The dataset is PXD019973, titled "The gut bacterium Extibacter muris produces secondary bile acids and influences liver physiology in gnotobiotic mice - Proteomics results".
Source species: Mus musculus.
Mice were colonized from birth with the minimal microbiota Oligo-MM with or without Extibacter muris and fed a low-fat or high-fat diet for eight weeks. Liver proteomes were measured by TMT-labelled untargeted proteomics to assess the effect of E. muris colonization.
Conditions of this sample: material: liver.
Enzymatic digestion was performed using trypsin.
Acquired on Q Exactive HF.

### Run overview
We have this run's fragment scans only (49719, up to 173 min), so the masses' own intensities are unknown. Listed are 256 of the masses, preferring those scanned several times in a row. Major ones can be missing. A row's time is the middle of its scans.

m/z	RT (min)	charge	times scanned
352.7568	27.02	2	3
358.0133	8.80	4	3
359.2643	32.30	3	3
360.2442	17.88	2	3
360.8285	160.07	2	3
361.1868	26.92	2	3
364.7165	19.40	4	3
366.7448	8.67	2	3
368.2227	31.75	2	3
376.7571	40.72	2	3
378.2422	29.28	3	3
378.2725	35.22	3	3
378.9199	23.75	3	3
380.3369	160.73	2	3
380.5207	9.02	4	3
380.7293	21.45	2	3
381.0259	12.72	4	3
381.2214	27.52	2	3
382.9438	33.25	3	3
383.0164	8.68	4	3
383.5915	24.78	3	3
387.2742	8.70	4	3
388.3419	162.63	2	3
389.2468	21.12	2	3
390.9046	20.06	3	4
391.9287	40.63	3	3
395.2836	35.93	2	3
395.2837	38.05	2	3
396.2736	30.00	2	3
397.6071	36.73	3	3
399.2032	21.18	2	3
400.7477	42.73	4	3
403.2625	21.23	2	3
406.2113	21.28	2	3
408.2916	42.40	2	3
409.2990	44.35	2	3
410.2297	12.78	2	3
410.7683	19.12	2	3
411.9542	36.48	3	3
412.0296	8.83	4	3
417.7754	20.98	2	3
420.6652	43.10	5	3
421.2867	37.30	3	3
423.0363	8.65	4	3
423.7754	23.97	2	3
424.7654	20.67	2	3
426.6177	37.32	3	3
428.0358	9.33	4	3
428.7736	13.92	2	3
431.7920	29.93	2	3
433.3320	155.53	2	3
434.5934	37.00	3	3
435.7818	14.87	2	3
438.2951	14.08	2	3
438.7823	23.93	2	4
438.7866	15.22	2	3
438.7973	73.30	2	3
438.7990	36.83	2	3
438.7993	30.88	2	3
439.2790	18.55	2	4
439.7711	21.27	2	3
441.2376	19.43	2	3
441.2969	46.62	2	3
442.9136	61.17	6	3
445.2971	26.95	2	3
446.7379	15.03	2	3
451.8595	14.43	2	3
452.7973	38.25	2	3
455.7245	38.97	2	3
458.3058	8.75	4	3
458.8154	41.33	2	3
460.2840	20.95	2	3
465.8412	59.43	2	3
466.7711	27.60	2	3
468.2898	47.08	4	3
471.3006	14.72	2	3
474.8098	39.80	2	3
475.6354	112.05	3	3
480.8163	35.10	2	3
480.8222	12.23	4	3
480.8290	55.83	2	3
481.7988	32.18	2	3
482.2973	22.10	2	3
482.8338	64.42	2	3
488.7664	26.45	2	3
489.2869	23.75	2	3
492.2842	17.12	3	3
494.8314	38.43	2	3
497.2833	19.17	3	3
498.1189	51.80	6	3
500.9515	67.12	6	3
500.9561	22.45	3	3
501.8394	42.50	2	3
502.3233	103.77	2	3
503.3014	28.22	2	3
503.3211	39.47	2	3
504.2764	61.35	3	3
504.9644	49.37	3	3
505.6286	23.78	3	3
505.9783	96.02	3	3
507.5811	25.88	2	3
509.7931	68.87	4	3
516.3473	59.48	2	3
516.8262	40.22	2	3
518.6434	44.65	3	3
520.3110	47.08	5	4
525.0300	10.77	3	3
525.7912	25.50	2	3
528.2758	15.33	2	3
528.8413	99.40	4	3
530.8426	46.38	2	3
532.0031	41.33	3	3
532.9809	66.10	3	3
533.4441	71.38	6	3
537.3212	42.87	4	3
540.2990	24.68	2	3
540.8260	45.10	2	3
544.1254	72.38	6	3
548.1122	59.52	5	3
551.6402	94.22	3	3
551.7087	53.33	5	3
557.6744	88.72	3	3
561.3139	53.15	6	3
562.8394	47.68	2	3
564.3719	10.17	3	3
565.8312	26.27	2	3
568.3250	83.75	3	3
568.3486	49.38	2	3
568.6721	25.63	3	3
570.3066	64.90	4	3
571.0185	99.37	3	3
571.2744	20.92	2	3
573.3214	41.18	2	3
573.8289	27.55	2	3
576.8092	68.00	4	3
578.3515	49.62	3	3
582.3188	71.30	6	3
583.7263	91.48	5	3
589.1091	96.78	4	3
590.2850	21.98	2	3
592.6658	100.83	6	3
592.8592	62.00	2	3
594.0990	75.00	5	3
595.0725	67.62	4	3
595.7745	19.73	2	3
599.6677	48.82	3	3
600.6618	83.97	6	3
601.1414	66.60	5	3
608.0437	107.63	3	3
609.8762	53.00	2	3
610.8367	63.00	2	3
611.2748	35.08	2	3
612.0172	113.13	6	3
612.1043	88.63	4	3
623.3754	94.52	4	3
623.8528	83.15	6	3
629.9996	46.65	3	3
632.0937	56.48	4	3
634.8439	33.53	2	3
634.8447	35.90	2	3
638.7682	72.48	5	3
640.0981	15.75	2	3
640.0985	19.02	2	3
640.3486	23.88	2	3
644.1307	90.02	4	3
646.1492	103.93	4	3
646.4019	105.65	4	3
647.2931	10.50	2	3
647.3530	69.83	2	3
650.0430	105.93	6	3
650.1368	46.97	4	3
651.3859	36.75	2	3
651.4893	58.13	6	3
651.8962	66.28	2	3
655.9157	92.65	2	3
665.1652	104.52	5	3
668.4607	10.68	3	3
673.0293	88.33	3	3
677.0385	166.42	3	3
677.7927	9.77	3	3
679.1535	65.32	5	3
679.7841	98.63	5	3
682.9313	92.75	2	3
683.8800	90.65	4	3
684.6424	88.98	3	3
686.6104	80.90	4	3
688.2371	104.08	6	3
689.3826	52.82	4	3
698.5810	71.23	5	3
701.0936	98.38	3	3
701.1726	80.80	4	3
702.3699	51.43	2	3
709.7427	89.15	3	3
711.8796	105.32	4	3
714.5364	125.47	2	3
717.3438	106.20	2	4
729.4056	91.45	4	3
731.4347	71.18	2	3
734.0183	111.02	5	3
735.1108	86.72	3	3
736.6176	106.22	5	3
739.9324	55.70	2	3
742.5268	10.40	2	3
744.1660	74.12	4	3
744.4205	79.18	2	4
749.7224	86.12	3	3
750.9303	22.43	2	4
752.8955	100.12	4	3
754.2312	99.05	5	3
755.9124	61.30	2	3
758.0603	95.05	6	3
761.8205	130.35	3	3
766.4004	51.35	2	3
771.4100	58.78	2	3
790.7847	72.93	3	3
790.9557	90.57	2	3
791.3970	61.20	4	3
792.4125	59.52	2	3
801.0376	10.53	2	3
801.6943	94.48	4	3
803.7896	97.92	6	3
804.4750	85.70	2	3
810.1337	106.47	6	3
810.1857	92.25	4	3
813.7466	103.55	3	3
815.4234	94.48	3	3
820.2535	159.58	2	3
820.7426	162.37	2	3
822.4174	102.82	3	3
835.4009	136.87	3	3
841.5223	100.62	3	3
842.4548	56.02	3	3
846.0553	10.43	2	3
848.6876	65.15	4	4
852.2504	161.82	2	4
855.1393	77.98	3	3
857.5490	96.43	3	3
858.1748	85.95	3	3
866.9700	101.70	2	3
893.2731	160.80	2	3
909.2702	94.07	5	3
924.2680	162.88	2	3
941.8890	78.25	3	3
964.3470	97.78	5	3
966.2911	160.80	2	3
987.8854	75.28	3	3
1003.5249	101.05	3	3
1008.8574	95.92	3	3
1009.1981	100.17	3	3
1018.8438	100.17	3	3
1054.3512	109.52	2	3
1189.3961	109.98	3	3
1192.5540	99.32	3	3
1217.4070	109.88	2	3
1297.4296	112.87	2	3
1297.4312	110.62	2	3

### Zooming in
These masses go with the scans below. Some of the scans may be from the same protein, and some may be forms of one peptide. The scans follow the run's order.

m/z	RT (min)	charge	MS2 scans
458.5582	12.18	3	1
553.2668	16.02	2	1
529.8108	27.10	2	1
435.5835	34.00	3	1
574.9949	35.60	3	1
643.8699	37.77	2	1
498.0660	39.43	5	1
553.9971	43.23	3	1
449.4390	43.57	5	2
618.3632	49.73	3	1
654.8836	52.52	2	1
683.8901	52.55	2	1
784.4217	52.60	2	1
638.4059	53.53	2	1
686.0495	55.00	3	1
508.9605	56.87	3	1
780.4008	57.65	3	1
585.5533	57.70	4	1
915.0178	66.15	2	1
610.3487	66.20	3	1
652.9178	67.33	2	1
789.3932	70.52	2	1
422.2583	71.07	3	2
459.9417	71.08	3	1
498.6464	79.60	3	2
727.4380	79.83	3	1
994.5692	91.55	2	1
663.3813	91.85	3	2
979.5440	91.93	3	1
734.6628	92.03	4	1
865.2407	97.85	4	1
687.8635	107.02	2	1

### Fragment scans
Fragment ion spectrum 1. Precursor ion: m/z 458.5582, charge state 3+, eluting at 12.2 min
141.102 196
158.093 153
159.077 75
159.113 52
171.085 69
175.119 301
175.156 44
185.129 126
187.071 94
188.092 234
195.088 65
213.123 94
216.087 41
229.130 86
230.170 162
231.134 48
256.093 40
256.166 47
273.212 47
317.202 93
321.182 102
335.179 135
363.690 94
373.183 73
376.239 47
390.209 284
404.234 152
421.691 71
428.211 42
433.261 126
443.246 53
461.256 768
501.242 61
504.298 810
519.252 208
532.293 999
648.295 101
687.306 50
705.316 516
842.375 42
Assignments: 175.119 [y1 +R], 390.209 [y4 +GSA], 519.252 [y5 +E], 648.295 [y6 +E], 705.316 [y7 +G], 842.375 [y8 +H], 421.691 [y8++], 317.202 [b1 +[+229.1629]-S], 404.234 [b2 +S], 461.256 [b3 +G], 532.293 [b4 +A], 335.179 [b5++ +H], 363.690 [b6++ +G], 428.211 [b7++ +E], 158.093 [y1-NH3], 229.130 [y2-NH3], 373.183 [y4-NH3], 501.242 [y5-H2O], 687.306 [y7-H2O], 443.246 [b3-H2O], 376.239 [a2], 433.261 [a3], 504.298 [a4], 159.077 [int SA], 187.071 [int GE], 195.088 [int HG], 230.170 [cleaved tag]
Plausible peptides:
- [+229.1629]-SSGAHGEEGSAR (confidence 99%)

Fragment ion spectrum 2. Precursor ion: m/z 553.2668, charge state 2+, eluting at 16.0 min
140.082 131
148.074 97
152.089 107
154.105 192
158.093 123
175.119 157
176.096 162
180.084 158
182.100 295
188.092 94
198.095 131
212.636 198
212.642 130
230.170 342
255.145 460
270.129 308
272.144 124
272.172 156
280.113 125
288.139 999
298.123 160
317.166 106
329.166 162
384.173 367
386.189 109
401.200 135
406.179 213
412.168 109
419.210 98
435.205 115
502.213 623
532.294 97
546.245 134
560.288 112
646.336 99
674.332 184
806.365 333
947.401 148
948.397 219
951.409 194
Assignments: 175.119 [y1 +R], 272.172 [y2 +P], 546.245 [y5 +GGC[+57.0215]], 560.288 [b4], 674.332 [b6 +GG], 158.093 [y1-NH3], 255.145 [y2-NH3], 532.294 [a4], 646.336 [a6], 230.170 [cleaved tag]
Plausible peptides:
- [+229.1629]-GGSEGGC[+57.0215]PR (confidence 99%)

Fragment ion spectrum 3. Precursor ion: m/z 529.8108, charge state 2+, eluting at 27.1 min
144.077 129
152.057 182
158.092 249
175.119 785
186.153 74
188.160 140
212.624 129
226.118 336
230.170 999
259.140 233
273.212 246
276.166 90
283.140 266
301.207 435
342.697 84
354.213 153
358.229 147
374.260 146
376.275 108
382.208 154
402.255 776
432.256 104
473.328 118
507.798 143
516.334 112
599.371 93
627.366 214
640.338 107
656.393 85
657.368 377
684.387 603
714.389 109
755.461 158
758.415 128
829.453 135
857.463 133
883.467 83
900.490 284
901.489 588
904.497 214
Assignments: 175.119 [y1 +R], 276.166 [y2 +T], 432.256 [y4 +GV], 657.368 [y6 +PQ], 758.415 [y7 +T], 301.207 [b1 +[+229.1629]-A], 402.255 [b2 +T], 627.366 [b4 +PQ], 684.387 [b5 +G], 158.092 [y1-NH3], 259.140 [y2-NH3], 640.338 [y6-NH3], 273.212 [a1], 374.260 [a2], 599.371 [a4], 656.393 [a5], 226.118 [int PQ], 283.140 [int PQG], 382.208 [int PQGV], 230.170 [cleaved tag]
Plausible peptides:
- [+229.1629]-ATPQGVTR (confidence 99%)

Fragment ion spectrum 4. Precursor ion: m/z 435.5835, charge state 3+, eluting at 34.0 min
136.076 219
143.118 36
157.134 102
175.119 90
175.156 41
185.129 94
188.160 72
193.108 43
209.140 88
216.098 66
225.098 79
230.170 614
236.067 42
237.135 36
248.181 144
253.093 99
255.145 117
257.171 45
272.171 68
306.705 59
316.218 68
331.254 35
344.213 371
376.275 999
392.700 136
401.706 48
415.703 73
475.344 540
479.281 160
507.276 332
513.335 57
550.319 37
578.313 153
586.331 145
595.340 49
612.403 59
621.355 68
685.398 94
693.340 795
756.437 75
Assignments: 376.275 [y1 +K[+229.1629]], 475.344 [y2 +V], 612.403 [y3 +H], 306.705 [y3++], 344.213 [b1 +[+229.1629]-N], 507.276 [b2 +Y], 578.313 [b3 +A], 693.340 [b4 +D], 415.703 [b5++ +H], 316.218 [a1], 479.281 [a2], 550.319 [a3], 209.140 [int HV-CO], 225.098 [int DH-CO], 237.135 [int HV], 253.093 [int DH], 136.076 [imm(Y)], 230.170 [cleaved tag]
Plausible peptides:
- [+229.1629]-NYADHVK[+229.1629] (confidence 99%)

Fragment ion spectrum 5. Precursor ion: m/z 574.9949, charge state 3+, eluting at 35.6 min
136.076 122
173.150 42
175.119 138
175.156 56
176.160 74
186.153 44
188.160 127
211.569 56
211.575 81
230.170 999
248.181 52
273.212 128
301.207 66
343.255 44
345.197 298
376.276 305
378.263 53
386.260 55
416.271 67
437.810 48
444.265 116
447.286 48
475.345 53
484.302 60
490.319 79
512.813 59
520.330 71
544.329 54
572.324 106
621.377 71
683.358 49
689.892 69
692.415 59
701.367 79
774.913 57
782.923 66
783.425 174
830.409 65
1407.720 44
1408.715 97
Assignments: 376.276 [y1 +K[+229.1629]], 447.286 [y3++ +C[+57.0215]K[+229.1629]], 689.892 [y7++], 345.197 [b1 +[+229.1629]-D], 444.265 [b2 +V], 572.324 [b3 +Q], 701.367 [b4 +E], 830.409 [b5 +E], 683.358 [b4-H2O], 416.271 [a2], 544.329 [a3], 230.170 [cleaved tag]
Plausible peptides:
- [+229.1629]-DVQEEC[+57.0215]K[+229.1629]K[+229.1629] (confidence 99%)

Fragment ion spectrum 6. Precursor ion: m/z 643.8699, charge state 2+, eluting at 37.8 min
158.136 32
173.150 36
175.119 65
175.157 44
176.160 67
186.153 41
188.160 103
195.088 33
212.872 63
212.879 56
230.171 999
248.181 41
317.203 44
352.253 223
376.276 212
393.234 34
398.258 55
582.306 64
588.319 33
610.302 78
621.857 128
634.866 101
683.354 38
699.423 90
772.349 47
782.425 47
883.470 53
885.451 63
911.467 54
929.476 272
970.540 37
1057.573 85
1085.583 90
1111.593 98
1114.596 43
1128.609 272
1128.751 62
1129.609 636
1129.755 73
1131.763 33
Assignments: 376.276 [y1 +K[+229.1629]], 970.540 [y7], 317.203 [b1 +[+229.1629]-S], 610.302 [b4 +AAE[+21.9819]], 911.467 [b7 +TVT], 582.306 [a4], 883.470 [a7], 634.866 [precursor-H2O++], 230.171 [cleaved tag]
Plausible peptides:
- [+229.1629]-SAAETVTK[+229.1629] with a sodium ion in place of a proton (+21.982 Da); the site is not settled (confidence 40%)

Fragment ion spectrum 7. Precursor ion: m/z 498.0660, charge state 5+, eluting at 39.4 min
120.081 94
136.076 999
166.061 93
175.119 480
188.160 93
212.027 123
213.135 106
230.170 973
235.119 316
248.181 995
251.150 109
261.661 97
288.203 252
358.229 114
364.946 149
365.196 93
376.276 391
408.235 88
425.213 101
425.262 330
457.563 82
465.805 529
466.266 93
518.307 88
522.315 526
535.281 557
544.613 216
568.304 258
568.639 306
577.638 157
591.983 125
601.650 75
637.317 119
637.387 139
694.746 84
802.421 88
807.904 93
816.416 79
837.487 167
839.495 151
Assignments: 175.119 [y1 +R], 288.203 [y2 +L], 425.262 [y3 +H], 213.135 [y3++], 522.315 [y4 +P], 261.661 [y4++], 816.416 [b11++], 544.613 [b11+++], 577.638 [b12+++ +V], 408.235 [y3-NH3], 637.317 [b8-NH3++], 807.904 [b11-NH3++], 120.081 [imm(F)], 136.076 [imm(Y)], 230.170 [cleaved tag]
Plausible peptides:
- [+229.1629]-SRHEEHERPPFVAYPHLR (confidence 90%)

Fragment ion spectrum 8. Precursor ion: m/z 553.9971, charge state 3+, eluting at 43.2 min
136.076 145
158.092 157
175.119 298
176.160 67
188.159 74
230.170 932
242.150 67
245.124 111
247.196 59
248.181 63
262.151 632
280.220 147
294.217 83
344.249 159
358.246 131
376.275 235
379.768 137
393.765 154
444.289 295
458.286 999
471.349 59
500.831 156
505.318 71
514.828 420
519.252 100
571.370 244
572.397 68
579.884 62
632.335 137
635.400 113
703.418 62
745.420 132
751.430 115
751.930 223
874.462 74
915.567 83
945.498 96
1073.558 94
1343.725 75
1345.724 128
Assignments: 175.119 [y1 +R], 262.151 [y2 +S], 519.252 [y4 +QE], 632.335 [y5 +L], 745.420 [y6 +I], 874.462 [y7 +E], 945.498 [y8 +A], 1073.558 [y9 +Q], 294.217 [b1++ +[+229.1629]-K[+229.1629]], 358.246 [b2++ +Q], 393.765 [b3++ +A], 915.567 [b4 +E], 458.286 [b4++], 514.828 [b5++ +I], 571.370 [b6++ +L], 635.400 [b7++ +Q], 158.092 [y1-NH3], 245.124 [y2-NH3], 242.150 [int LQ], 230.170 [cleaved tag]
Plausible peptides:
- [+229.1629]-K[+229.1629]QAEILQESR (confidence 99%)

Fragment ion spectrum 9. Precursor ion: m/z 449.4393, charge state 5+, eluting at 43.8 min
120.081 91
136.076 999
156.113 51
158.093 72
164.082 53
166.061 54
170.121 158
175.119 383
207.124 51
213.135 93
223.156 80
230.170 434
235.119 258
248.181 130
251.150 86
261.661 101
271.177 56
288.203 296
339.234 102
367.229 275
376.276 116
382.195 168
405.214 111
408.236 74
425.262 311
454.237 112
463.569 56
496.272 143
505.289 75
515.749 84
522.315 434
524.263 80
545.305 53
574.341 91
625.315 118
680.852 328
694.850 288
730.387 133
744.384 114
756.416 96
Compared with scan 7, the neutral mass is about 243.13 Da lighter. The peaks in common include scan 7's y1, y2, y3, y3++, y4 and y4++. Moved by the same mass, divided by the ion's charge: scan 7's b11++ to 694.850 (b9++ here), b11+++ to 463.569 (b9+++ here).
Assignments: 175.119 [y1 +R], 288.203 [y2 +L], 425.262 [y3 +H], 213.135 [y3++], 522.315 [y4 +P], 261.661 [y4++], 756.416 [y6 +AY], 367.229 [b1 +[+229.1629]-H], 496.272 [b2 +E], 625.315 [b3 +E], 524.263 [b6++ +HER], 382.195 [b7+++ +P], 694.850 [b9++ +PF], 463.569 [b9+++], 744.384 [b10++ +V], 158.093 [y1-NH3], 271.177 [y2-NH3], 408.236 [y3-NH3], 505.289 [y4-NH3], 515.749 [b6-NH3++], 339.234 [a1], 207.124 [int PH-CO], 223.156 [int HL-CO], 235.119 [int PH], 251.150 [int HL], 120.081 [imm(F)], 136.076 [imm(Y)], 230.170 [cleaved tag]
Plausible peptides:
- [+229.1629]-HEEHERPPFVAYPHLR (confidence 99%)

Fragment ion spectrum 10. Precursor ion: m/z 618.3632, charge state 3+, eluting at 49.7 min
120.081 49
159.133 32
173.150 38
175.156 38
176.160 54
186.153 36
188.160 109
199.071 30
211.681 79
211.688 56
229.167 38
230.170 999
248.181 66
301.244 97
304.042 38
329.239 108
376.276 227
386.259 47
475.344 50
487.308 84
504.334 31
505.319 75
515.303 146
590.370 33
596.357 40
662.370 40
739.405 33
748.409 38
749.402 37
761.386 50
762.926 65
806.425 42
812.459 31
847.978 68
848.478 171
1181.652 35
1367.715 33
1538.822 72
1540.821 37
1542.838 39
Assignments: 376.276 [y1 +K[+229.1629]], 505.319 [y2 +E], 596.357 [y7++], 762.926 [y10++ +GEF], 329.239 [b1 +[+229.1629]-V], 386.259 [b2 +G], 515.303 [b3 +E], 662.370 [b4 +F], 749.402 [b5 +S], 806.425 [b6 +G], 739.405 [b10++], 301.244 [a1], 487.308 [a3], 120.081 [imm(F)], 230.170 [cleaved tag]
Plausible peptides:
- [+229.1629]-VGEFSGANK[+229.1629]EK[+229.1629] (confidence 99%)

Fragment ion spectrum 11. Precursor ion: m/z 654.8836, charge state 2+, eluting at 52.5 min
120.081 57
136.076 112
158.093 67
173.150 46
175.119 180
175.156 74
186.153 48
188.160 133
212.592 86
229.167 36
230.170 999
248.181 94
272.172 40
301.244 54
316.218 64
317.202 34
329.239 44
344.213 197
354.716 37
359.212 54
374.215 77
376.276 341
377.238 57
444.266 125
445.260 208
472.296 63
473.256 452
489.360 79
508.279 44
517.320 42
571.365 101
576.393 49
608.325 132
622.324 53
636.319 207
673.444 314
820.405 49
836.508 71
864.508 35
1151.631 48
Assignments: 376.276 [y1 +K[+229.1629]], 489.360 [y2 +I], 576.393 [y3 +S], 673.444 [y4 +P], 836.508 [y5 +Y], 344.213 [b1 +[+229.1629]-N], 473.256 [b2 +E], 636.319 [b3 +Y], 820.405 [b5 +PS], 316.218 [a1], 445.260 [a2], 608.325 [a3], 136.076 [imm(Y)], 230.170 [cleaved tag]
Plausible peptides:
- [+229.1629]-NEYPSIK[+229.1629] (confidence 99%)

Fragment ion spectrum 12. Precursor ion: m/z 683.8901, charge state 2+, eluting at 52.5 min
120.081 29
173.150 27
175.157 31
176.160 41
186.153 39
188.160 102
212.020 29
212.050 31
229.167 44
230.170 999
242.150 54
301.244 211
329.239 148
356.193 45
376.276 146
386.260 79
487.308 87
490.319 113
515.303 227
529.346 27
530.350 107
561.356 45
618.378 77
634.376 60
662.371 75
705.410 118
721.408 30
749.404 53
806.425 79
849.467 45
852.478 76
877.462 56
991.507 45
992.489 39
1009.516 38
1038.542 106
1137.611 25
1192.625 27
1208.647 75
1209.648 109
Against scan 10, the neutral mass is about 486.30 Da lighter. Shared peaks include that scan's b1, b2, b3, b4, b5, b6 and y1.
Assignments: 376.276 [y1 +K[+229.1629]], 490.319 [y2 +N], 561.356 [y3 +A], 618.378 [y4 +G], 705.410 [y5 +S], 852.478 [y6 +F], 1038.542 [y8 +GE], 329.239 [b1 +[+229.1629]-V], 386.260 [b2 +G], 515.303 [b3 +E], 662.371 [b4 +F], 749.404 [b5 +S], 806.425 [b6 +G], 877.462 [b7 +A], 991.507 [b8 +N], 301.244 [a1], 487.308 [a3], 634.376 [a4], 721.408 [a5], 849.467 [a7], 120.081 [imm(F)], 230.170 [cleaved tag]
Plausible peptides:
- [+229.1629]-VGEFSGANK[+229.1629] (confidence 99%)

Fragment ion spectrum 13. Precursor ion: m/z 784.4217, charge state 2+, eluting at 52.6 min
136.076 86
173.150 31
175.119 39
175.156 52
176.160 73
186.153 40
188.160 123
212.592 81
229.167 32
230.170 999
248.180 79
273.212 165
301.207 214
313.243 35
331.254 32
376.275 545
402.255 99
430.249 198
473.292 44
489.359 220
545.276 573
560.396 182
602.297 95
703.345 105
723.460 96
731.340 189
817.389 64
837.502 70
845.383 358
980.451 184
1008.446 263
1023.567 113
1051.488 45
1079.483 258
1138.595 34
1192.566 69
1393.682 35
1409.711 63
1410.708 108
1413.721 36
Assignments: 376.275 [y1 +K[+229.1629]], 489.359 [y2 +I], 560.396 [y3 +A], 723.460 [y4 +Y], 837.502 [y5 +N], 1023.567 [y7 +GE], 1138.595 [y8 +D], 301.207 [b1 +[+229.1629]-A], 430.249 [b2 +E], 545.276 [b3 +D], 602.297 [b4 +G], 731.340 [b5 +E], 845.383 [b6 +N], 1008.446 [b7 +Y], 1079.483 [b8 +A], 1192.566 [b9 +I], 273.212 [a1], 402.255 [a2], 703.345 [a5], 817.389 [a6], 980.451 [a7], 1051.488 [a8], 136.076 [imm(Y)], 230.170 [cleaved tag]
Plausible peptides:
- [+229.1629]-AEDGENYAIK[+229.1629] (confidence 99%)

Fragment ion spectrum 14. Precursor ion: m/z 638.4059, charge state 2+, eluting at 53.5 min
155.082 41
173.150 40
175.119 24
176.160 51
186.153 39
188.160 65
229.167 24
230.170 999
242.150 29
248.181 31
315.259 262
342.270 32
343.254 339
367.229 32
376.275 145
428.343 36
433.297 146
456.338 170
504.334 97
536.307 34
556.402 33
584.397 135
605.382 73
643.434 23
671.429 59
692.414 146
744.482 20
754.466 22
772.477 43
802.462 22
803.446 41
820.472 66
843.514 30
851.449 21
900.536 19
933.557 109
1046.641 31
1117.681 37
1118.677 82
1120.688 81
Assignments: 376.275 [y1 +K[+229.1629]], 433.297 [y2 +G], 504.334 [y3 +A], 605.382 [y4 +T], 692.414 [y5 +S], 820.472 [y6 +Q], 933.557 [y7 +L], 343.254 [b1 +[+229.1629]-I], 456.338 [b2 +L], 584.397 [b3 +Q], 671.429 [b4 +S], 772.477 [b5 +T], 843.514 [b6 +A], 900.536 [b7 +G], 802.462 [y6-H2O], 803.446 [y6-NH3], 754.466 [b5-H2O], 315.259 [a1], 428.343 [a2], 556.402 [a3], 643.434 [a4], 744.482 [a5], 242.150 [int LQ], 230.170 [cleaved tag]
Plausible peptides:
- [+229.1629]-ILQSTAGK[+229.1629] (confidence 99%)

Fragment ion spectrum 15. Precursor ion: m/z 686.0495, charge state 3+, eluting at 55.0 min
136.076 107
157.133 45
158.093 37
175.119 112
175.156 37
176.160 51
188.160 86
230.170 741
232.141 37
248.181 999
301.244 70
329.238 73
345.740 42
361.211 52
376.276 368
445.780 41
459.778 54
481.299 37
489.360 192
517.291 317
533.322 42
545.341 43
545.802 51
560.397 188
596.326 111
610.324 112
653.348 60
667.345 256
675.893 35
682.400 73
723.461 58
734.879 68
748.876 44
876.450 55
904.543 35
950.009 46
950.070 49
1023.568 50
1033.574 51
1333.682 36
Compared with scan 13, the neutral mass is about 488.30 Da heavier. Shared peaks include scan 13's y1, y2, y3, y4 and y7. Shifted by that mass: scan 13's b3 to 1033.574 (b5 here), b6 to 1333.682 (b8 here).
Assignments: 376.276 [y1 +K[+229.1629]], 489.360 [y2 +I], 560.397 [y3 +A], 723.461 [y4 +Y], 1023.568 [y7 +GEN], 361.211 [b1 +[+229.1629]-M], 459.778 [b4++ +K[+229.1629]AE], 1033.574 [b5 +D], 517.291 [b5++], 545.802 [b6++ +G], 610.324 [b7++ +E], 1333.682 [b8 +N], 667.345 [b8++], 748.876 [b9++ +Y], 136.076 [imm(Y)], 230.170 [cleaved tag]
Plausible peptides:
- [+229.1629]-MK[+229.1629]AEDGENYAIK[+229.1629] (confidence 99%)

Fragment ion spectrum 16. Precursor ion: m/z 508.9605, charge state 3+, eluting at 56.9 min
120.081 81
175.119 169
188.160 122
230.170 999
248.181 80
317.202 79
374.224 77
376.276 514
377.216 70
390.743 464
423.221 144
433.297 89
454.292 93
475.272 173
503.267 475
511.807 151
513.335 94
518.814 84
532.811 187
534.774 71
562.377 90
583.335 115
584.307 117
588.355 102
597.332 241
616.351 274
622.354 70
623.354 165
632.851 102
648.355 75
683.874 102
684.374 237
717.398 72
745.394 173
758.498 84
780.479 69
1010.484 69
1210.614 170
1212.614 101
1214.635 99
Assignments: none made
Plausible peptides: unassigned

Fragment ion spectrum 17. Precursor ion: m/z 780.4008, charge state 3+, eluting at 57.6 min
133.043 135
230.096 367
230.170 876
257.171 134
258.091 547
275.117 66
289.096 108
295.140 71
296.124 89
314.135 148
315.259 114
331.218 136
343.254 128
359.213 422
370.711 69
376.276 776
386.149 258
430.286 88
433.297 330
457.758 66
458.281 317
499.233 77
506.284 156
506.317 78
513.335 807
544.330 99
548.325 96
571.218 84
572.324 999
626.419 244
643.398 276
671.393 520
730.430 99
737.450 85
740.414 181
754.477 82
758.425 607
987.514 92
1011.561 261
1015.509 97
Assignments: 376.276 [y1 +K[+229.1629]], 513.335 [y2 +H], 257.171 [y2++], 626.419 [y3 +L], 754.477 [y4 +Q], 457.758 [y5++ +C[+57.0215]], 1011.561 [y6 +P], 506.284 [y6++], 359.213 [b1 +[+229.1629]-E], 458.281 [b2 +V], 572.324 [b3 +N], 671.393 [b4 +V], 758.425 [b5 +S], 1015.509 [b7 +PC[+57.0215]], 737.450 [y4-NH3], 740.414 [b5-H2O], 331.218 [a1], 430.286 [a2], 544.330 [a3], 643.398 [a4], 730.430 [a5], 987.514 [a7], 230.096 [int PC[+57.0215]-CO], 258.091 [int PC[+57.0215]], 289.096 [int C[+57.0215]Q], 296.124 [int PTD-H2O], 314.135 [int PTD], 386.149 [int PC[+57.0215]Q], 499.233 [int PC[+57.0215]QL], 571.218 [int PC[+57.0215]PTD], 133.043 [imm(C(cam))], 230.170 [cleaved tag]
Plausible peptides:
- [+229.1629]-EVNVSPC[+57.0215]PTDPC[+57.0215]QLHK[+229.1629] (confidence 99%)

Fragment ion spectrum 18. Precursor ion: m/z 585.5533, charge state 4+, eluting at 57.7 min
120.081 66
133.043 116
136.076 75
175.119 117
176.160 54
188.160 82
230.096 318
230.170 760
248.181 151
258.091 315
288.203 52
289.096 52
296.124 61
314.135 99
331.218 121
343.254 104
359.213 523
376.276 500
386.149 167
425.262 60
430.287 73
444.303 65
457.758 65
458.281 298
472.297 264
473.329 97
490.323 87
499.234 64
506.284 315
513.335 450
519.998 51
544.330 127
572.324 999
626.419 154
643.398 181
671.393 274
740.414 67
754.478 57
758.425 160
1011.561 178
Same neutral mass as scan 17, at another charge and at about the same time. Recurring here: that scan's b5, y1, y2, y3, y4, y5++, y6 and y6++.
Assignments: 376.276 [y1 +K[+229.1629]], 513.335 [y2 +H], 626.419 [y3 +L], 754.478 [y4 +Q], 457.758 [y5++ +C[+57.0215]], 1011.561 [y6 +P], 506.284 [y6++], 359.213 [b1 +[+229.1629]-E], 458.281 [b2 +V], 572.324 [b3 +N], 671.393 [b4 +V], 758.425 [b5 +S], 740.414 [b5-H2O], 331.218 [a1], 430.287 [a2], 544.330 [a3], 643.398 [a4], 230.096 [int PC[+57.0215]-CO], 258.091 [int PC[+57.0215]], 289.096 [int C[+57.0215]Q], 296.124 [int PTD-H2O], 314.135 [int PTD], 386.149 [int PC[+57.0215]Q], 499.234 [int PC[+57.0215]QL], 133.043 [imm(C(cam))], 230.170 [cleaved tag]
Plausible peptides:
- [+229.1629]-EVNVSPC[+57.0215]PTDPC[+57.0215]QLHK[+229.1629] (confidence 99%)

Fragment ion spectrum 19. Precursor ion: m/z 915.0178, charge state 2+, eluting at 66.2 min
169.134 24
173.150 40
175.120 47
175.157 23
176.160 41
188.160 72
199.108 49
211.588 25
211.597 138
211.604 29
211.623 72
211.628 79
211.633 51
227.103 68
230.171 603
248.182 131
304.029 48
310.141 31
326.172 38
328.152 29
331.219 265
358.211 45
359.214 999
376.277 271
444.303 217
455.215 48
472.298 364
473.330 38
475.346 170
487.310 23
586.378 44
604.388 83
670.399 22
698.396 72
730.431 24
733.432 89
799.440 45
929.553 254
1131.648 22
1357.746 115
Assignments: 376.277 [y1 +K[+229.1629]], 475.346 [y2 +V], 604.388 [y3 +E], 733.432 [y4 +E], 929.553 [y6 +PV], 1131.648 [y8 +TT], 1357.746 [y10 +PE], 359.214 [b1 +[+229.1629]-E], 472.298 [b2 +I], 698.396 [b4 +PE], 799.440 [b5 +T], 586.378 [y3-H2O], 331.219 [a1], 444.303 [a2], 670.399 [a4], 199.108 [int TP], 227.103 [int PE], 310.141 [int PET-H2O], 326.172 [int PVE], 328.152 [int PET], 455.215 [int PVEE], 230.171 [cleaved tag]
Plausible peptides:
- [+229.1629]-EIPETTPVEEVK[+229.1629] (confidence 99%)

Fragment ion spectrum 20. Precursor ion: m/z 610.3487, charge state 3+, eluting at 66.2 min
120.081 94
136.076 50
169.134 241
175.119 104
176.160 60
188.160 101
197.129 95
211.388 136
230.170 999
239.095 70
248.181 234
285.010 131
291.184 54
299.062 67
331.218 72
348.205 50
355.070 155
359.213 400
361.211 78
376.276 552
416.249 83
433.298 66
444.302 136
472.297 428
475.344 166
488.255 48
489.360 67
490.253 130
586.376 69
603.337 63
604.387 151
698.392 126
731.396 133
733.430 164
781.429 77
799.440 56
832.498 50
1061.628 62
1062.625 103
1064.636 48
Same neutral mass as scan 19, in a different charge state and at about the same time. Shared peaks include scan 19's b1, b2, b4, b5, y1, y2, y3 and y4.
Assignments: 376.276 [y1 +K[+229.1629]], 475.344 [y2 +V], 604.387 [y3 +E], 733.430 [y4 +E], 832.498 [y5 +V], 359.213 [b1 +[+229.1629]-E], 472.297 [b2 +I], 698.392 [b4 +PE], 799.440 [b5 +T], 586.376 [y3-H2O], 781.429 [b5-H2O], 331.218 [a1], 444.302 [a2], 169.134 [int PV-CO], 197.129 [int PV], 230.170 [cleaved tag]
Plausible peptides:
- [+229.1629]-EIPETTPVEEVK[+229.1629] (confidence 99%)

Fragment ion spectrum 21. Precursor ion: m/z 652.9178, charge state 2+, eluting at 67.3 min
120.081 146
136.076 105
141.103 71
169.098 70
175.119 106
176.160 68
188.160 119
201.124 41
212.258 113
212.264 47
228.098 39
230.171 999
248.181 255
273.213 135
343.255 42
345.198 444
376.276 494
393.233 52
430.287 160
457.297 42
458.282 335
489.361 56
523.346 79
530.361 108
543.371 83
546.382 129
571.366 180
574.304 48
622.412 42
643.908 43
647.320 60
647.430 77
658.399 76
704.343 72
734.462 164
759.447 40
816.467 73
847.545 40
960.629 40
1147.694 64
Assignments: 376.276 [y1 +K[+229.1629]], 489.361 [y2 +I], 546.382 [y3 +G], 647.430 [y4 +T], 734.462 [y5 +S], 847.545 [y6 +I], 960.629 [y7 +L], 345.198 [b1 +[+229.1629]-D], 458.282 [b2 +L], 571.366 [b3 +I], 658.399 [b4 +S], 759.447 [b5 +T], 816.467 [b6 +G], 430.287 [a2], 543.371 [a3], 643.908 [precursor-H2O++], 201.124 [int IS], 230.171 [cleaved tag]
Plausible peptides:
- [+229.1629]-DLISTGIK[+229.1629] (confidence 90%)

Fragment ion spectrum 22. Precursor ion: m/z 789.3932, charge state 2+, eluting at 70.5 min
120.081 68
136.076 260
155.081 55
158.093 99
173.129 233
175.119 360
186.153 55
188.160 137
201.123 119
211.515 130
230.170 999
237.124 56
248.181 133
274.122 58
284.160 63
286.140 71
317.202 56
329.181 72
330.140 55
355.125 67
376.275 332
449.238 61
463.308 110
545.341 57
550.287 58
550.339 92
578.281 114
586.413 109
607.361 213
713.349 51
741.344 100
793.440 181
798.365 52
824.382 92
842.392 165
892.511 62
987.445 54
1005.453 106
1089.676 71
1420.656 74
Assignments: 175.119 [y1 +R], 317.202 [b1 +[+229.1629]-S], 578.281 [b3 +C[+57.0215]T], 741.344 [b4 +Y], 842.392 [b5 +T], 1005.453 [b6 +Y], 158.093 [y1-NH3], 330.140 [y3-NH3], 824.382 [b5-H2O], 987.445 [b6-H2O], 449.238 [a2], 550.287 [a3], 713.349 [a4], 286.140 [int LGD], 136.076 [imm(Y)], 230.170 [cleaved tag]
Plausible peptides:
- [+229.1629]-SC[+57.0215]TYTYLLGDR (confidence 99%)

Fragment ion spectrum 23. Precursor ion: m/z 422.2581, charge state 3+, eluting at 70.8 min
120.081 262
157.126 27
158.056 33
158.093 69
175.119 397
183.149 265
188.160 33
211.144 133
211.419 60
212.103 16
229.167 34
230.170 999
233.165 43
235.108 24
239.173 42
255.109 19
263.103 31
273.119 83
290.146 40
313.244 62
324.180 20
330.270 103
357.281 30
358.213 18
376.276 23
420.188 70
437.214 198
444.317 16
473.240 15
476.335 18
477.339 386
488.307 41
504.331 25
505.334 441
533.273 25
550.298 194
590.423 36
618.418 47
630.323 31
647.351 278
Assignments: 175.119 [y1 +R], 290.146 [y2 +D], 437.214 [y3 +F], 550.298 [y4 +L], 647.351 [y5 +P], 324.180 [y5++], 505.334 [b2 +K[+229.1629]F], 618.418 [b3 +L], 158.093 [y1-NH3], 273.119 [y2-NH3], 420.188 [y3-NH3], 533.273 [y4-NH3], 630.323 [y5-NH3], 330.270 [a1], 477.339 [a2], 590.423 [a3], 183.149 [int LP-CO], 211.144 [int LP], 235.108 [int FD-CO], 263.103 [int FD], 358.213 [int FLP], 473.240 [int PLFD], 120.081 [imm(F)], 230.170 [cleaved tag]
Plausible peptides:
- K[+229.1629]FLPLFDR (confidence 75%)
- [+229.1629]-KFLPLFDR (confidence 20%)

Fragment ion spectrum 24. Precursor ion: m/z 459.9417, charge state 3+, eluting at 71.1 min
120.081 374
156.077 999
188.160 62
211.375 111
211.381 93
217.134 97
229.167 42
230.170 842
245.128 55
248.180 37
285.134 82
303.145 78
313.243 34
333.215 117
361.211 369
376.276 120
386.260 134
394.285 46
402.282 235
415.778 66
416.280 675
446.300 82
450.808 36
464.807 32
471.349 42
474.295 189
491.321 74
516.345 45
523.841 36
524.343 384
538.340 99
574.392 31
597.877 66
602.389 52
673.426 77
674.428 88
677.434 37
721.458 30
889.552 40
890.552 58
Assignments: 156.077 [y1 +H], 303.145 [y2 +F], 361.211 [b1 +[+229.1629]-M], 474.295 [b2 +I], 416.280 [b3++ +K[+229.1629]], 464.807 [b4++ +P], 538.340 [b5++ +F], 285.134 [y2-H2O], 333.215 [a1], 446.300 [a2], 217.134 [int PF-CO], 245.128 [int PF], 471.349 [int IK[+229.1629]], 602.389 [int K[+229.1629]PF], 120.081 [imm(F)], 230.170 [cleaved tag]
Plausible peptides:
- [+229.1629]-MIK[+229.1629]PFFH (confidence 99%)

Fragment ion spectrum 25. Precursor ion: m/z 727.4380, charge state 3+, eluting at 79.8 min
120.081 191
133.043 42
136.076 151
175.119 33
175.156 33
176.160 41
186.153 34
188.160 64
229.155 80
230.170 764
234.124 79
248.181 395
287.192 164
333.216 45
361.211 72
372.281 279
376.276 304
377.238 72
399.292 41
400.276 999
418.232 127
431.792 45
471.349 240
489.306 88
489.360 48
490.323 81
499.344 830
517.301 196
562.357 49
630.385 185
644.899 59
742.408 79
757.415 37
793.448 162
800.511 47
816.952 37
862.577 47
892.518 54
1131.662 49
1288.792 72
Assignments: 376.276 [y1 +K[+229.1629]], 862.577 [y3 +K[+229.1629]E], 431.792 [y3++], 489.306 [y4++ +D], 1288.792 [y7 +PLT], 644.899 [y7++], 361.211 [b1 +[+229.1629]-M], 418.232 [b2 +G], 517.301 [b3 +V], 630.385 [b4 +I], 793.448 [b5 +Y], 892.518 [b6 +V], 333.216 [a1], 136.076 [imm(Y)], 230.170 [cleaved tag]
Plausible peptides:
- [+229.1629]-MGVIYVPLTDK[+229.1629]EK[+229.1629] (confidence 99%)

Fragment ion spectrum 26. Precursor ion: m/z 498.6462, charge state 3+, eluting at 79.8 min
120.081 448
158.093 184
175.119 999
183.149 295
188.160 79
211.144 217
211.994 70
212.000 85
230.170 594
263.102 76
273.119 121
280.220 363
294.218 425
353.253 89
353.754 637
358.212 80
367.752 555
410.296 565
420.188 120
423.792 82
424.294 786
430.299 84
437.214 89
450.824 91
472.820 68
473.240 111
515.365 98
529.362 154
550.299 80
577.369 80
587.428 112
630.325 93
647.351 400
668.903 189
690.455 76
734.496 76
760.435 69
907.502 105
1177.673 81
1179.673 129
Assignments: 175.119 [y1 +R], 437.214 [y3 +FD], 550.299 [y4 +L], 647.351 [y5 +P], 760.435 [y6 +L], 907.502 [y7 +F], 587.428 [b1 +[+229.1629]-K[+229.1629]], 294.218 [b1++], 734.496 [b2 +F], 367.752 [b2++], 424.294 [b3++ +L], 472.820 [b4++ +P], 529.362 [b5++ +L], 158.093 [y1-NH3], 273.119 [y2-NH3], 420.188 [y3-NH3], 630.325 [y5-NH3], 183.149 [int LP-CO], 211.144 [int LP], 263.102 [int FD], 358.212 [int FLP], 473.240 [int PLFD], 120.081 [imm(F)], 230.170 [cleaved tag]
Plausible peptides:
- [+229.1629]-K[+229.1629]FLPLFDR (confidence 99%)

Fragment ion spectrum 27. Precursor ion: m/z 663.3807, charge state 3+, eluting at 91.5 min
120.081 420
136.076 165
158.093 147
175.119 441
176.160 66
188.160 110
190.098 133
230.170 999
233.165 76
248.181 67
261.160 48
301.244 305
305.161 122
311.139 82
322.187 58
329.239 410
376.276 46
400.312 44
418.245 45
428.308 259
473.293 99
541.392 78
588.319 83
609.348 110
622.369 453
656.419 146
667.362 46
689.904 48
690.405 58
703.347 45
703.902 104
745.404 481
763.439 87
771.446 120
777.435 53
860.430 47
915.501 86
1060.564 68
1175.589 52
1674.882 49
Assignments: 175.119 [y1 +R], 322.187 [y2 +F], 745.404 [y5 +YFL], 860.430 [y6 +D], 609.348 [y7++ +K[+229.1629]], 329.239 [b1 +[+229.1629]-V], 428.308 [b2 +V], 541.392 [b3 +L], 656.419 [b4 +D], 771.446 [b5 +D], 622.369 [b7++ +K[+229.1629]D], 703.902 [b8++ +Y], 777.435 [b9++ +F], 158.093 [y1-NH3], 305.161 [y2-NH3], 418.245 [y3-NH3], 301.244 [a1], 400.312 [a2], 233.165 [int FL-CO], 261.160 [int FL], 311.139 [int YF], 473.293 [int DK[+229.1629]], 588.319 [int DDK[+229.1629]], 703.347 [int DDK[+229.1629]D], 120.081 [imm(F)], 136.076 [imm(Y)], 230.170 [cleaved tag]
Plausible peptides:
- [+229.1629]-VVLDDK[+229.1629]DYFLFR (confidence 99%)

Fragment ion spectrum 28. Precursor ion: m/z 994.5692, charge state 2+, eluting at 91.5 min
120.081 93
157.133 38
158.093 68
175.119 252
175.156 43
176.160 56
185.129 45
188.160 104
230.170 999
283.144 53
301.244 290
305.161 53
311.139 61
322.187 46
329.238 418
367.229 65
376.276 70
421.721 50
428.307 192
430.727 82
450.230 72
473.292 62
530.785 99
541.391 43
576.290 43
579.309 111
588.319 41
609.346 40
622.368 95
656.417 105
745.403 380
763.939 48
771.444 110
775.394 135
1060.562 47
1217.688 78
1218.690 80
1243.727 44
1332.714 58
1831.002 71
The same neutral mass as scan 27, in a different charge state and at about the same time. The peaks in common include scan 27's b3, b4, b5, b7++, y1, y2, y5 and y7++.
Assignments: 175.119 [y1 +R], 322.187 [y2 +F], 745.403 [y5 +YFL], 1217.688 [y7 +K[+229.1629]D], 609.346 [y7++], 1332.714 [y8 +D], 329.238 [b1 +[+229.1629]-V], 428.307 [b2 +V], 541.391 [b3 +L], 656.417 [b4 +D], 771.444 [b5 +D], 1243.727 [b7 +K[+229.1629]D], 622.368 [b7++], 158.093 [y1-NH3], 305.161 [y2-NH3], 301.244 [a1], 283.144 [int YF-CO], 311.139 [int YF], 473.292 [int DK[+229.1629]], 588.319 [int DDK[+229.1629]], 120.081 [imm(F)], 230.170 [cleaved tag], 1218.690 [y7 M+1]
Plausible peptides:
- [+229.1629]-VVLDDK[+229.1629]DYFLFR (confidence 99%)

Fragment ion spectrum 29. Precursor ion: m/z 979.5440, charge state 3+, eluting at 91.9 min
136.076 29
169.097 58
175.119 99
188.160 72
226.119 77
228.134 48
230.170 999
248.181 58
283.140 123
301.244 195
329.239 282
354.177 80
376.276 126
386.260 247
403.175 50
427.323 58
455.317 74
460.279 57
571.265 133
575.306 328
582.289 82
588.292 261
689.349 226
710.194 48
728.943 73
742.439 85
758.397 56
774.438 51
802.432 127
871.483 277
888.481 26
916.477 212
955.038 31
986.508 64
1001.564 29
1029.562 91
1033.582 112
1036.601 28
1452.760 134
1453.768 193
Assignments: 175.119 [y1 +R], 588.292 [y5], 758.397 [y7 +AV], 871.483 [y8 +I], 986.508 [y9 +D], 1452.760 [y13], 329.239 [b1 +[+229.1629]-V], 460.279 [b2 +M], 575.306 [b3 +D], 689.349 [b4 +N], 802.432 [b5 +L], 916.477 [b6 +N], 1029.562 [b7 +L], 742.439 [b9++ +PK[+229.1629]], 403.175 [y3-NH3], 571.265 [y5-NH3], 301.244 [a1], 774.438 [a5], 888.481 [a6], 1001.564 [a7], 169.097 [int PA], 226.119 [int PQ], 228.134 [int NL], 283.140 [int PAN], 354.177 [int PQQ], 427.323 [int PK[+229.1629]-CO], 455.317 [int PK[+229.1629]], 582.289 [int PQQID], 230.170 [cleaved tag], 1453.768 [y13 M+1]
Plausible peptides:
- [+229.1629]-VMDNLNLPK[+229.1629]PQQIDIAVPANMR via the M+1 peak (confidence 55%)
- [+229.1629]-VMDNLNLPK[+229.1629]PQ[+0.9840]QIDIAVPANMR (confidence 15%)
- [+229.1629]-VMDNLNLPK[+229.1629]PQQ[+0.9840]IDIAVPANMR (confidence 15%)

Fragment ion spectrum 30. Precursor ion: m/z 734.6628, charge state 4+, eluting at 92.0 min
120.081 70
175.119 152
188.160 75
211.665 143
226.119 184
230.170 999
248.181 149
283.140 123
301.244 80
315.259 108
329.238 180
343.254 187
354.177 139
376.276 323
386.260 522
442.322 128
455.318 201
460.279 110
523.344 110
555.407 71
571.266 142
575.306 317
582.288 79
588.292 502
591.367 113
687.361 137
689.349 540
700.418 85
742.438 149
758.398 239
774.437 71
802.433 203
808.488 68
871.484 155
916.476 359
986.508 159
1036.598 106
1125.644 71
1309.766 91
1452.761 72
Assignments: 175.119 [y1 +R], 588.292 [y5], 687.361 [y6 +V], 758.398 [y7 +A], 871.484 [y8 +I], 986.508 [y9 +D], 1452.761 [y13], 329.238 [b1 +[+229.1629]-V], 460.279 [b2 +M], 575.306 [b3 +D], 689.349 [b4 +N], 802.433 [b5 +L], 916.476 [b6 +N], 742.438 [b9++ +LPK[+229.1629]], 571.266 [y5-NH3], 301.244 [a1], 774.437 [a5], 226.119 [int PQ], 283.140 [int PAN], 354.177 [int PQQ], 455.318 [int PK[+229.1629]], 582.288 [int PQQID], 808.488 [int PK[+229.1629]PQQ], 230.170 [cleaved tag]
Plausible peptides:
- [+229.1629]-VMDNLNLPK[+229.1629]PQQIDIAVPANMR (confidence 99%)

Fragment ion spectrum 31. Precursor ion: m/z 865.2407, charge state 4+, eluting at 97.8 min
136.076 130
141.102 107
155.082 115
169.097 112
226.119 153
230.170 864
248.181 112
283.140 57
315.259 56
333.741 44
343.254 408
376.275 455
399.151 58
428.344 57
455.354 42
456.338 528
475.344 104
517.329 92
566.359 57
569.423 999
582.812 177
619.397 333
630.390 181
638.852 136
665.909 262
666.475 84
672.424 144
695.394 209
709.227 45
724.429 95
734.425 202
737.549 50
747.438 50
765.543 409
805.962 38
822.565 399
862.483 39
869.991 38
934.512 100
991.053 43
Assignments: 376.275 [y1 +K[+229.1629]], 475.344 [y2 +V], 619.397 [y4 +GS], 734.425 [y5 +D], 862.483 [y6 +Q], 724.429 [y9++ +DK[+229.1629]L], 805.962 [y10++ +Y], 869.991 [y11++ +Q], 934.512 [y12++ +E], 991.053 [y13++ +L], 343.254 [b1 +[+229.1629]-L], 456.338 [b2 +I], 569.423 [b3 +L], 666.475 [b4 +P], 765.543 [b5 +V], 822.565 [b6 +G], 315.259 [a1], 428.344 [a2], 737.549 [a5], 141.102 [int PA-CO], 155.082 [int GP], 169.097 [int PA], 226.119 [int GPA], 283.140 [int GPAG], 136.076 [imm(Y)], 230.170 [cleaved tag]
Plausible peptides:
- [+229.1629]-LILPVGPAGGNQMLEQYDK[+229.1629]LQDGSVK[+229.1629] (confidence 99%)

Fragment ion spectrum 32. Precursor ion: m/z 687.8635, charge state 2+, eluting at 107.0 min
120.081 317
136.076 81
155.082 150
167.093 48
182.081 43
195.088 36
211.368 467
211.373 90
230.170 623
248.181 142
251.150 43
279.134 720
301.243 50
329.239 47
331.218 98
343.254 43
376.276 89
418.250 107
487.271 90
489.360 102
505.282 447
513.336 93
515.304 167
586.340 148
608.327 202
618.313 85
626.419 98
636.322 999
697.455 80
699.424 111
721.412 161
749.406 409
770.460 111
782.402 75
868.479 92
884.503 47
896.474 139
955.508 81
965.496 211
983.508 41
Assignments: 182.081 [y1 +Y], 279.134 [y2 +P], 331.218 [b1 +[+229.1629]-T], 418.250 [b2 +S], 505.282 [b3 +S], 636.322 [b4 +M], 749.406 [b5 +I], 896.474 [b6 +F], 983.508 [b7 +S], 487.271 [b3-H2O], 618.313 [b4-H2O], 965.496 [b7-H2O], 608.327 [a4], 721.412 [a5], 868.479 [a6], 955.508 [a7], 120.081 [imm(F)], 136.076 [imm(Y)], 230.170 [cleaved tag]
Plausible peptides:
- [+229.1629]-TSSMIFSIPY (confidence 99%)

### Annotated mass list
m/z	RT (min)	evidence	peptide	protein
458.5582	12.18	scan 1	[+229.1629]-SSGAHGEEGSAR	Cox6a1
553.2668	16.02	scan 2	[+229.1629]-GGSEGGC[+57.0215]PR	Sdf2l1
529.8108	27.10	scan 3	[+229.1629]-ATPQGVTR	Larp4
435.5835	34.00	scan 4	[+229.1629]-NYADHVK[+229.1629]	Fahd1
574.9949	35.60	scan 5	[+229.1629]-DVQEEC[+57.0215]K[+229.1629]K[+229.1629]	Fahd1
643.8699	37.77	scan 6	[+229.1629]-SAAETVTK[+229.1629] and a sodium ion in place of a proton (+21.982 Da), position not fixed by the fragments (only a guess)	Hspe1, if the peptide is right
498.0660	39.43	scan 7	[+229.1629]-SRHEEHERPPFVAYPHLR	Cox6a1
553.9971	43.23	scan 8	[+229.1629]-K[+229.1629]QAEILQESR	Tbca
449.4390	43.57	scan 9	[+229.1629]-HEEHERPPFVAYPHLR	Cox6a1
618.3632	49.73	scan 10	[+229.1629]-VGEFSGANK[+229.1629]EK[+229.1629]	Txn
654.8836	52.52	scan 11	[+229.1629]-NEYPSIK[+229.1629]	Npc2
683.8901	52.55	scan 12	[+229.1629]-VGEFSGANK[+229.1629]	Txn
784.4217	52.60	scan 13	[+229.1629]-AEDGENYAIK[+229.1629]	Tbca
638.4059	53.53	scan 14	[+229.1629]-ILQSTAGK[+229.1629]	Gstz1
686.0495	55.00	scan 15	[+229.1629]-MK[+229.1629]AEDGENYAIK[+229.1629]	Tbca
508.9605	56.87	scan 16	unassigned	-
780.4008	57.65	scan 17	[+229.1629]-EVNVSPC[+57.0215]PTDPC[+57.0215]QLHK[+229.1629]	Npc2
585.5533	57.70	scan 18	[+229.1629]-EVNVSPC[+57.0215]PTDPC[+57.0215]QLHK[+229.1629]	Npc2
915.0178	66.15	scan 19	[+229.1629]-EIPETTPVEEVK[+229.1629]	Larp4
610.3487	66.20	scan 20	[+229.1629]-EIPETTPVEEVK[+229.1629]	Larp4
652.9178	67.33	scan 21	[+229.1629]-DLISTGIK[+229.1629]	Ahsp
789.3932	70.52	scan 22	[+229.1629]-SC[+57.0215]TYTYLLGDR	Ethe1
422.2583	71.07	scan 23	K[+229.1629]FLPLFDR (site uncertain)	Hspe1
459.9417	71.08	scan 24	[+229.1629]-MIK[+229.1629]PFFH	Txn
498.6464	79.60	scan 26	[+229.1629]-K[+229.1629]FLPLFDR	Hspe1
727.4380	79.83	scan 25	[+229.1629]-MGVIYVPLTDK[+229.1629]EK[+229.1629]	Pcmt1
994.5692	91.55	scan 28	[+229.1629]-VVLDDK[+229.1629]DYFLFR	Hspe1
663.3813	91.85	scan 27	[+229.1629]-VVLDDK[+229.1629]DYFLFR	Hspe1
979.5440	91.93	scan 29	[+229.1629]-VMDNLNLPK[+229.1629]PQQIDIAVPANMR via the M+1 peak (modification uncertain)	Ethe1
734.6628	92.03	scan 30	[+229.1629]-VMDNLNLPK[+229.1629]PQQIDIAVPANMR	Ethe1
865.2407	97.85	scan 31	[+229.1629]-LILPVGPAGGNQMLEQYDK[+229.1629]LQDGSVK[+229.1629]	Pcmt1
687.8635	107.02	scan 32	[+229.1629]-TSSMIFSIPY	Fahd1

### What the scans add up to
- Scans 1, 7 and 9: 3 peptides of Cytochrome c oxidase subunit 6A1, mitochondrial (Cox6a1, P43024). These scans cover residues 27-38 and 63-80 of its 111 residues.
- Scans 3, 19 and 20: 2 peptides of La-related protein 4 (Larp4, Q8BWW4). These scans cover residues 201-212 and 698-705 of its 719 residues.
- Scans 4, 5 and 32: 3 peptides of Oxaloacetate tautomerase FAHD1, mitochondrial (Fahd1, Q8R0F8). These scans cover residues 23-29, 104-111 and 159-168 of its 221 residues.
- Scans 8, 13 and 15: 3 peptides of Tubulin-specific chaperone A (Tbca, P48428). These scans cover residues 40-61 of its 108 residues.
- Scans 10, 12 and 24: 3 peptides of Thioredoxin (Txn, P10639). These scans cover residues 37-43 and 86-96 of its 105 residues.
- Scans 11, 17 and 18: 2 peptides of NPC intracellular cholesterol transporter 2 (Npc2, Q9Z0J0). These scans cover residues 36-51 and 117-123 of its 149 residues.
- Scans 22, 29 and 30: 2 peptides of Persulfide dioxygenase ETHE1, mitochondrial (Ethe1, Q9DCM0). These scans cover residues 33-43 and 225-246 of its 254 residues.
- Scans 23, 26, 27 and 28: 2 peptides of 10 kDa heat shock protein, mitochondrial (Hspe1, Q64433). These scans cover residues 8-15 and 81-92 of its 102 residues. Scan 6 may belong here too.
- Scans 25 and 31: 2 peptides of Protein-L-isoaspartate(D-aspartate) O-methyltransferase (Pcmt1, P23506). These scans cover residues 179-204 and 209-221 of its 227 residues.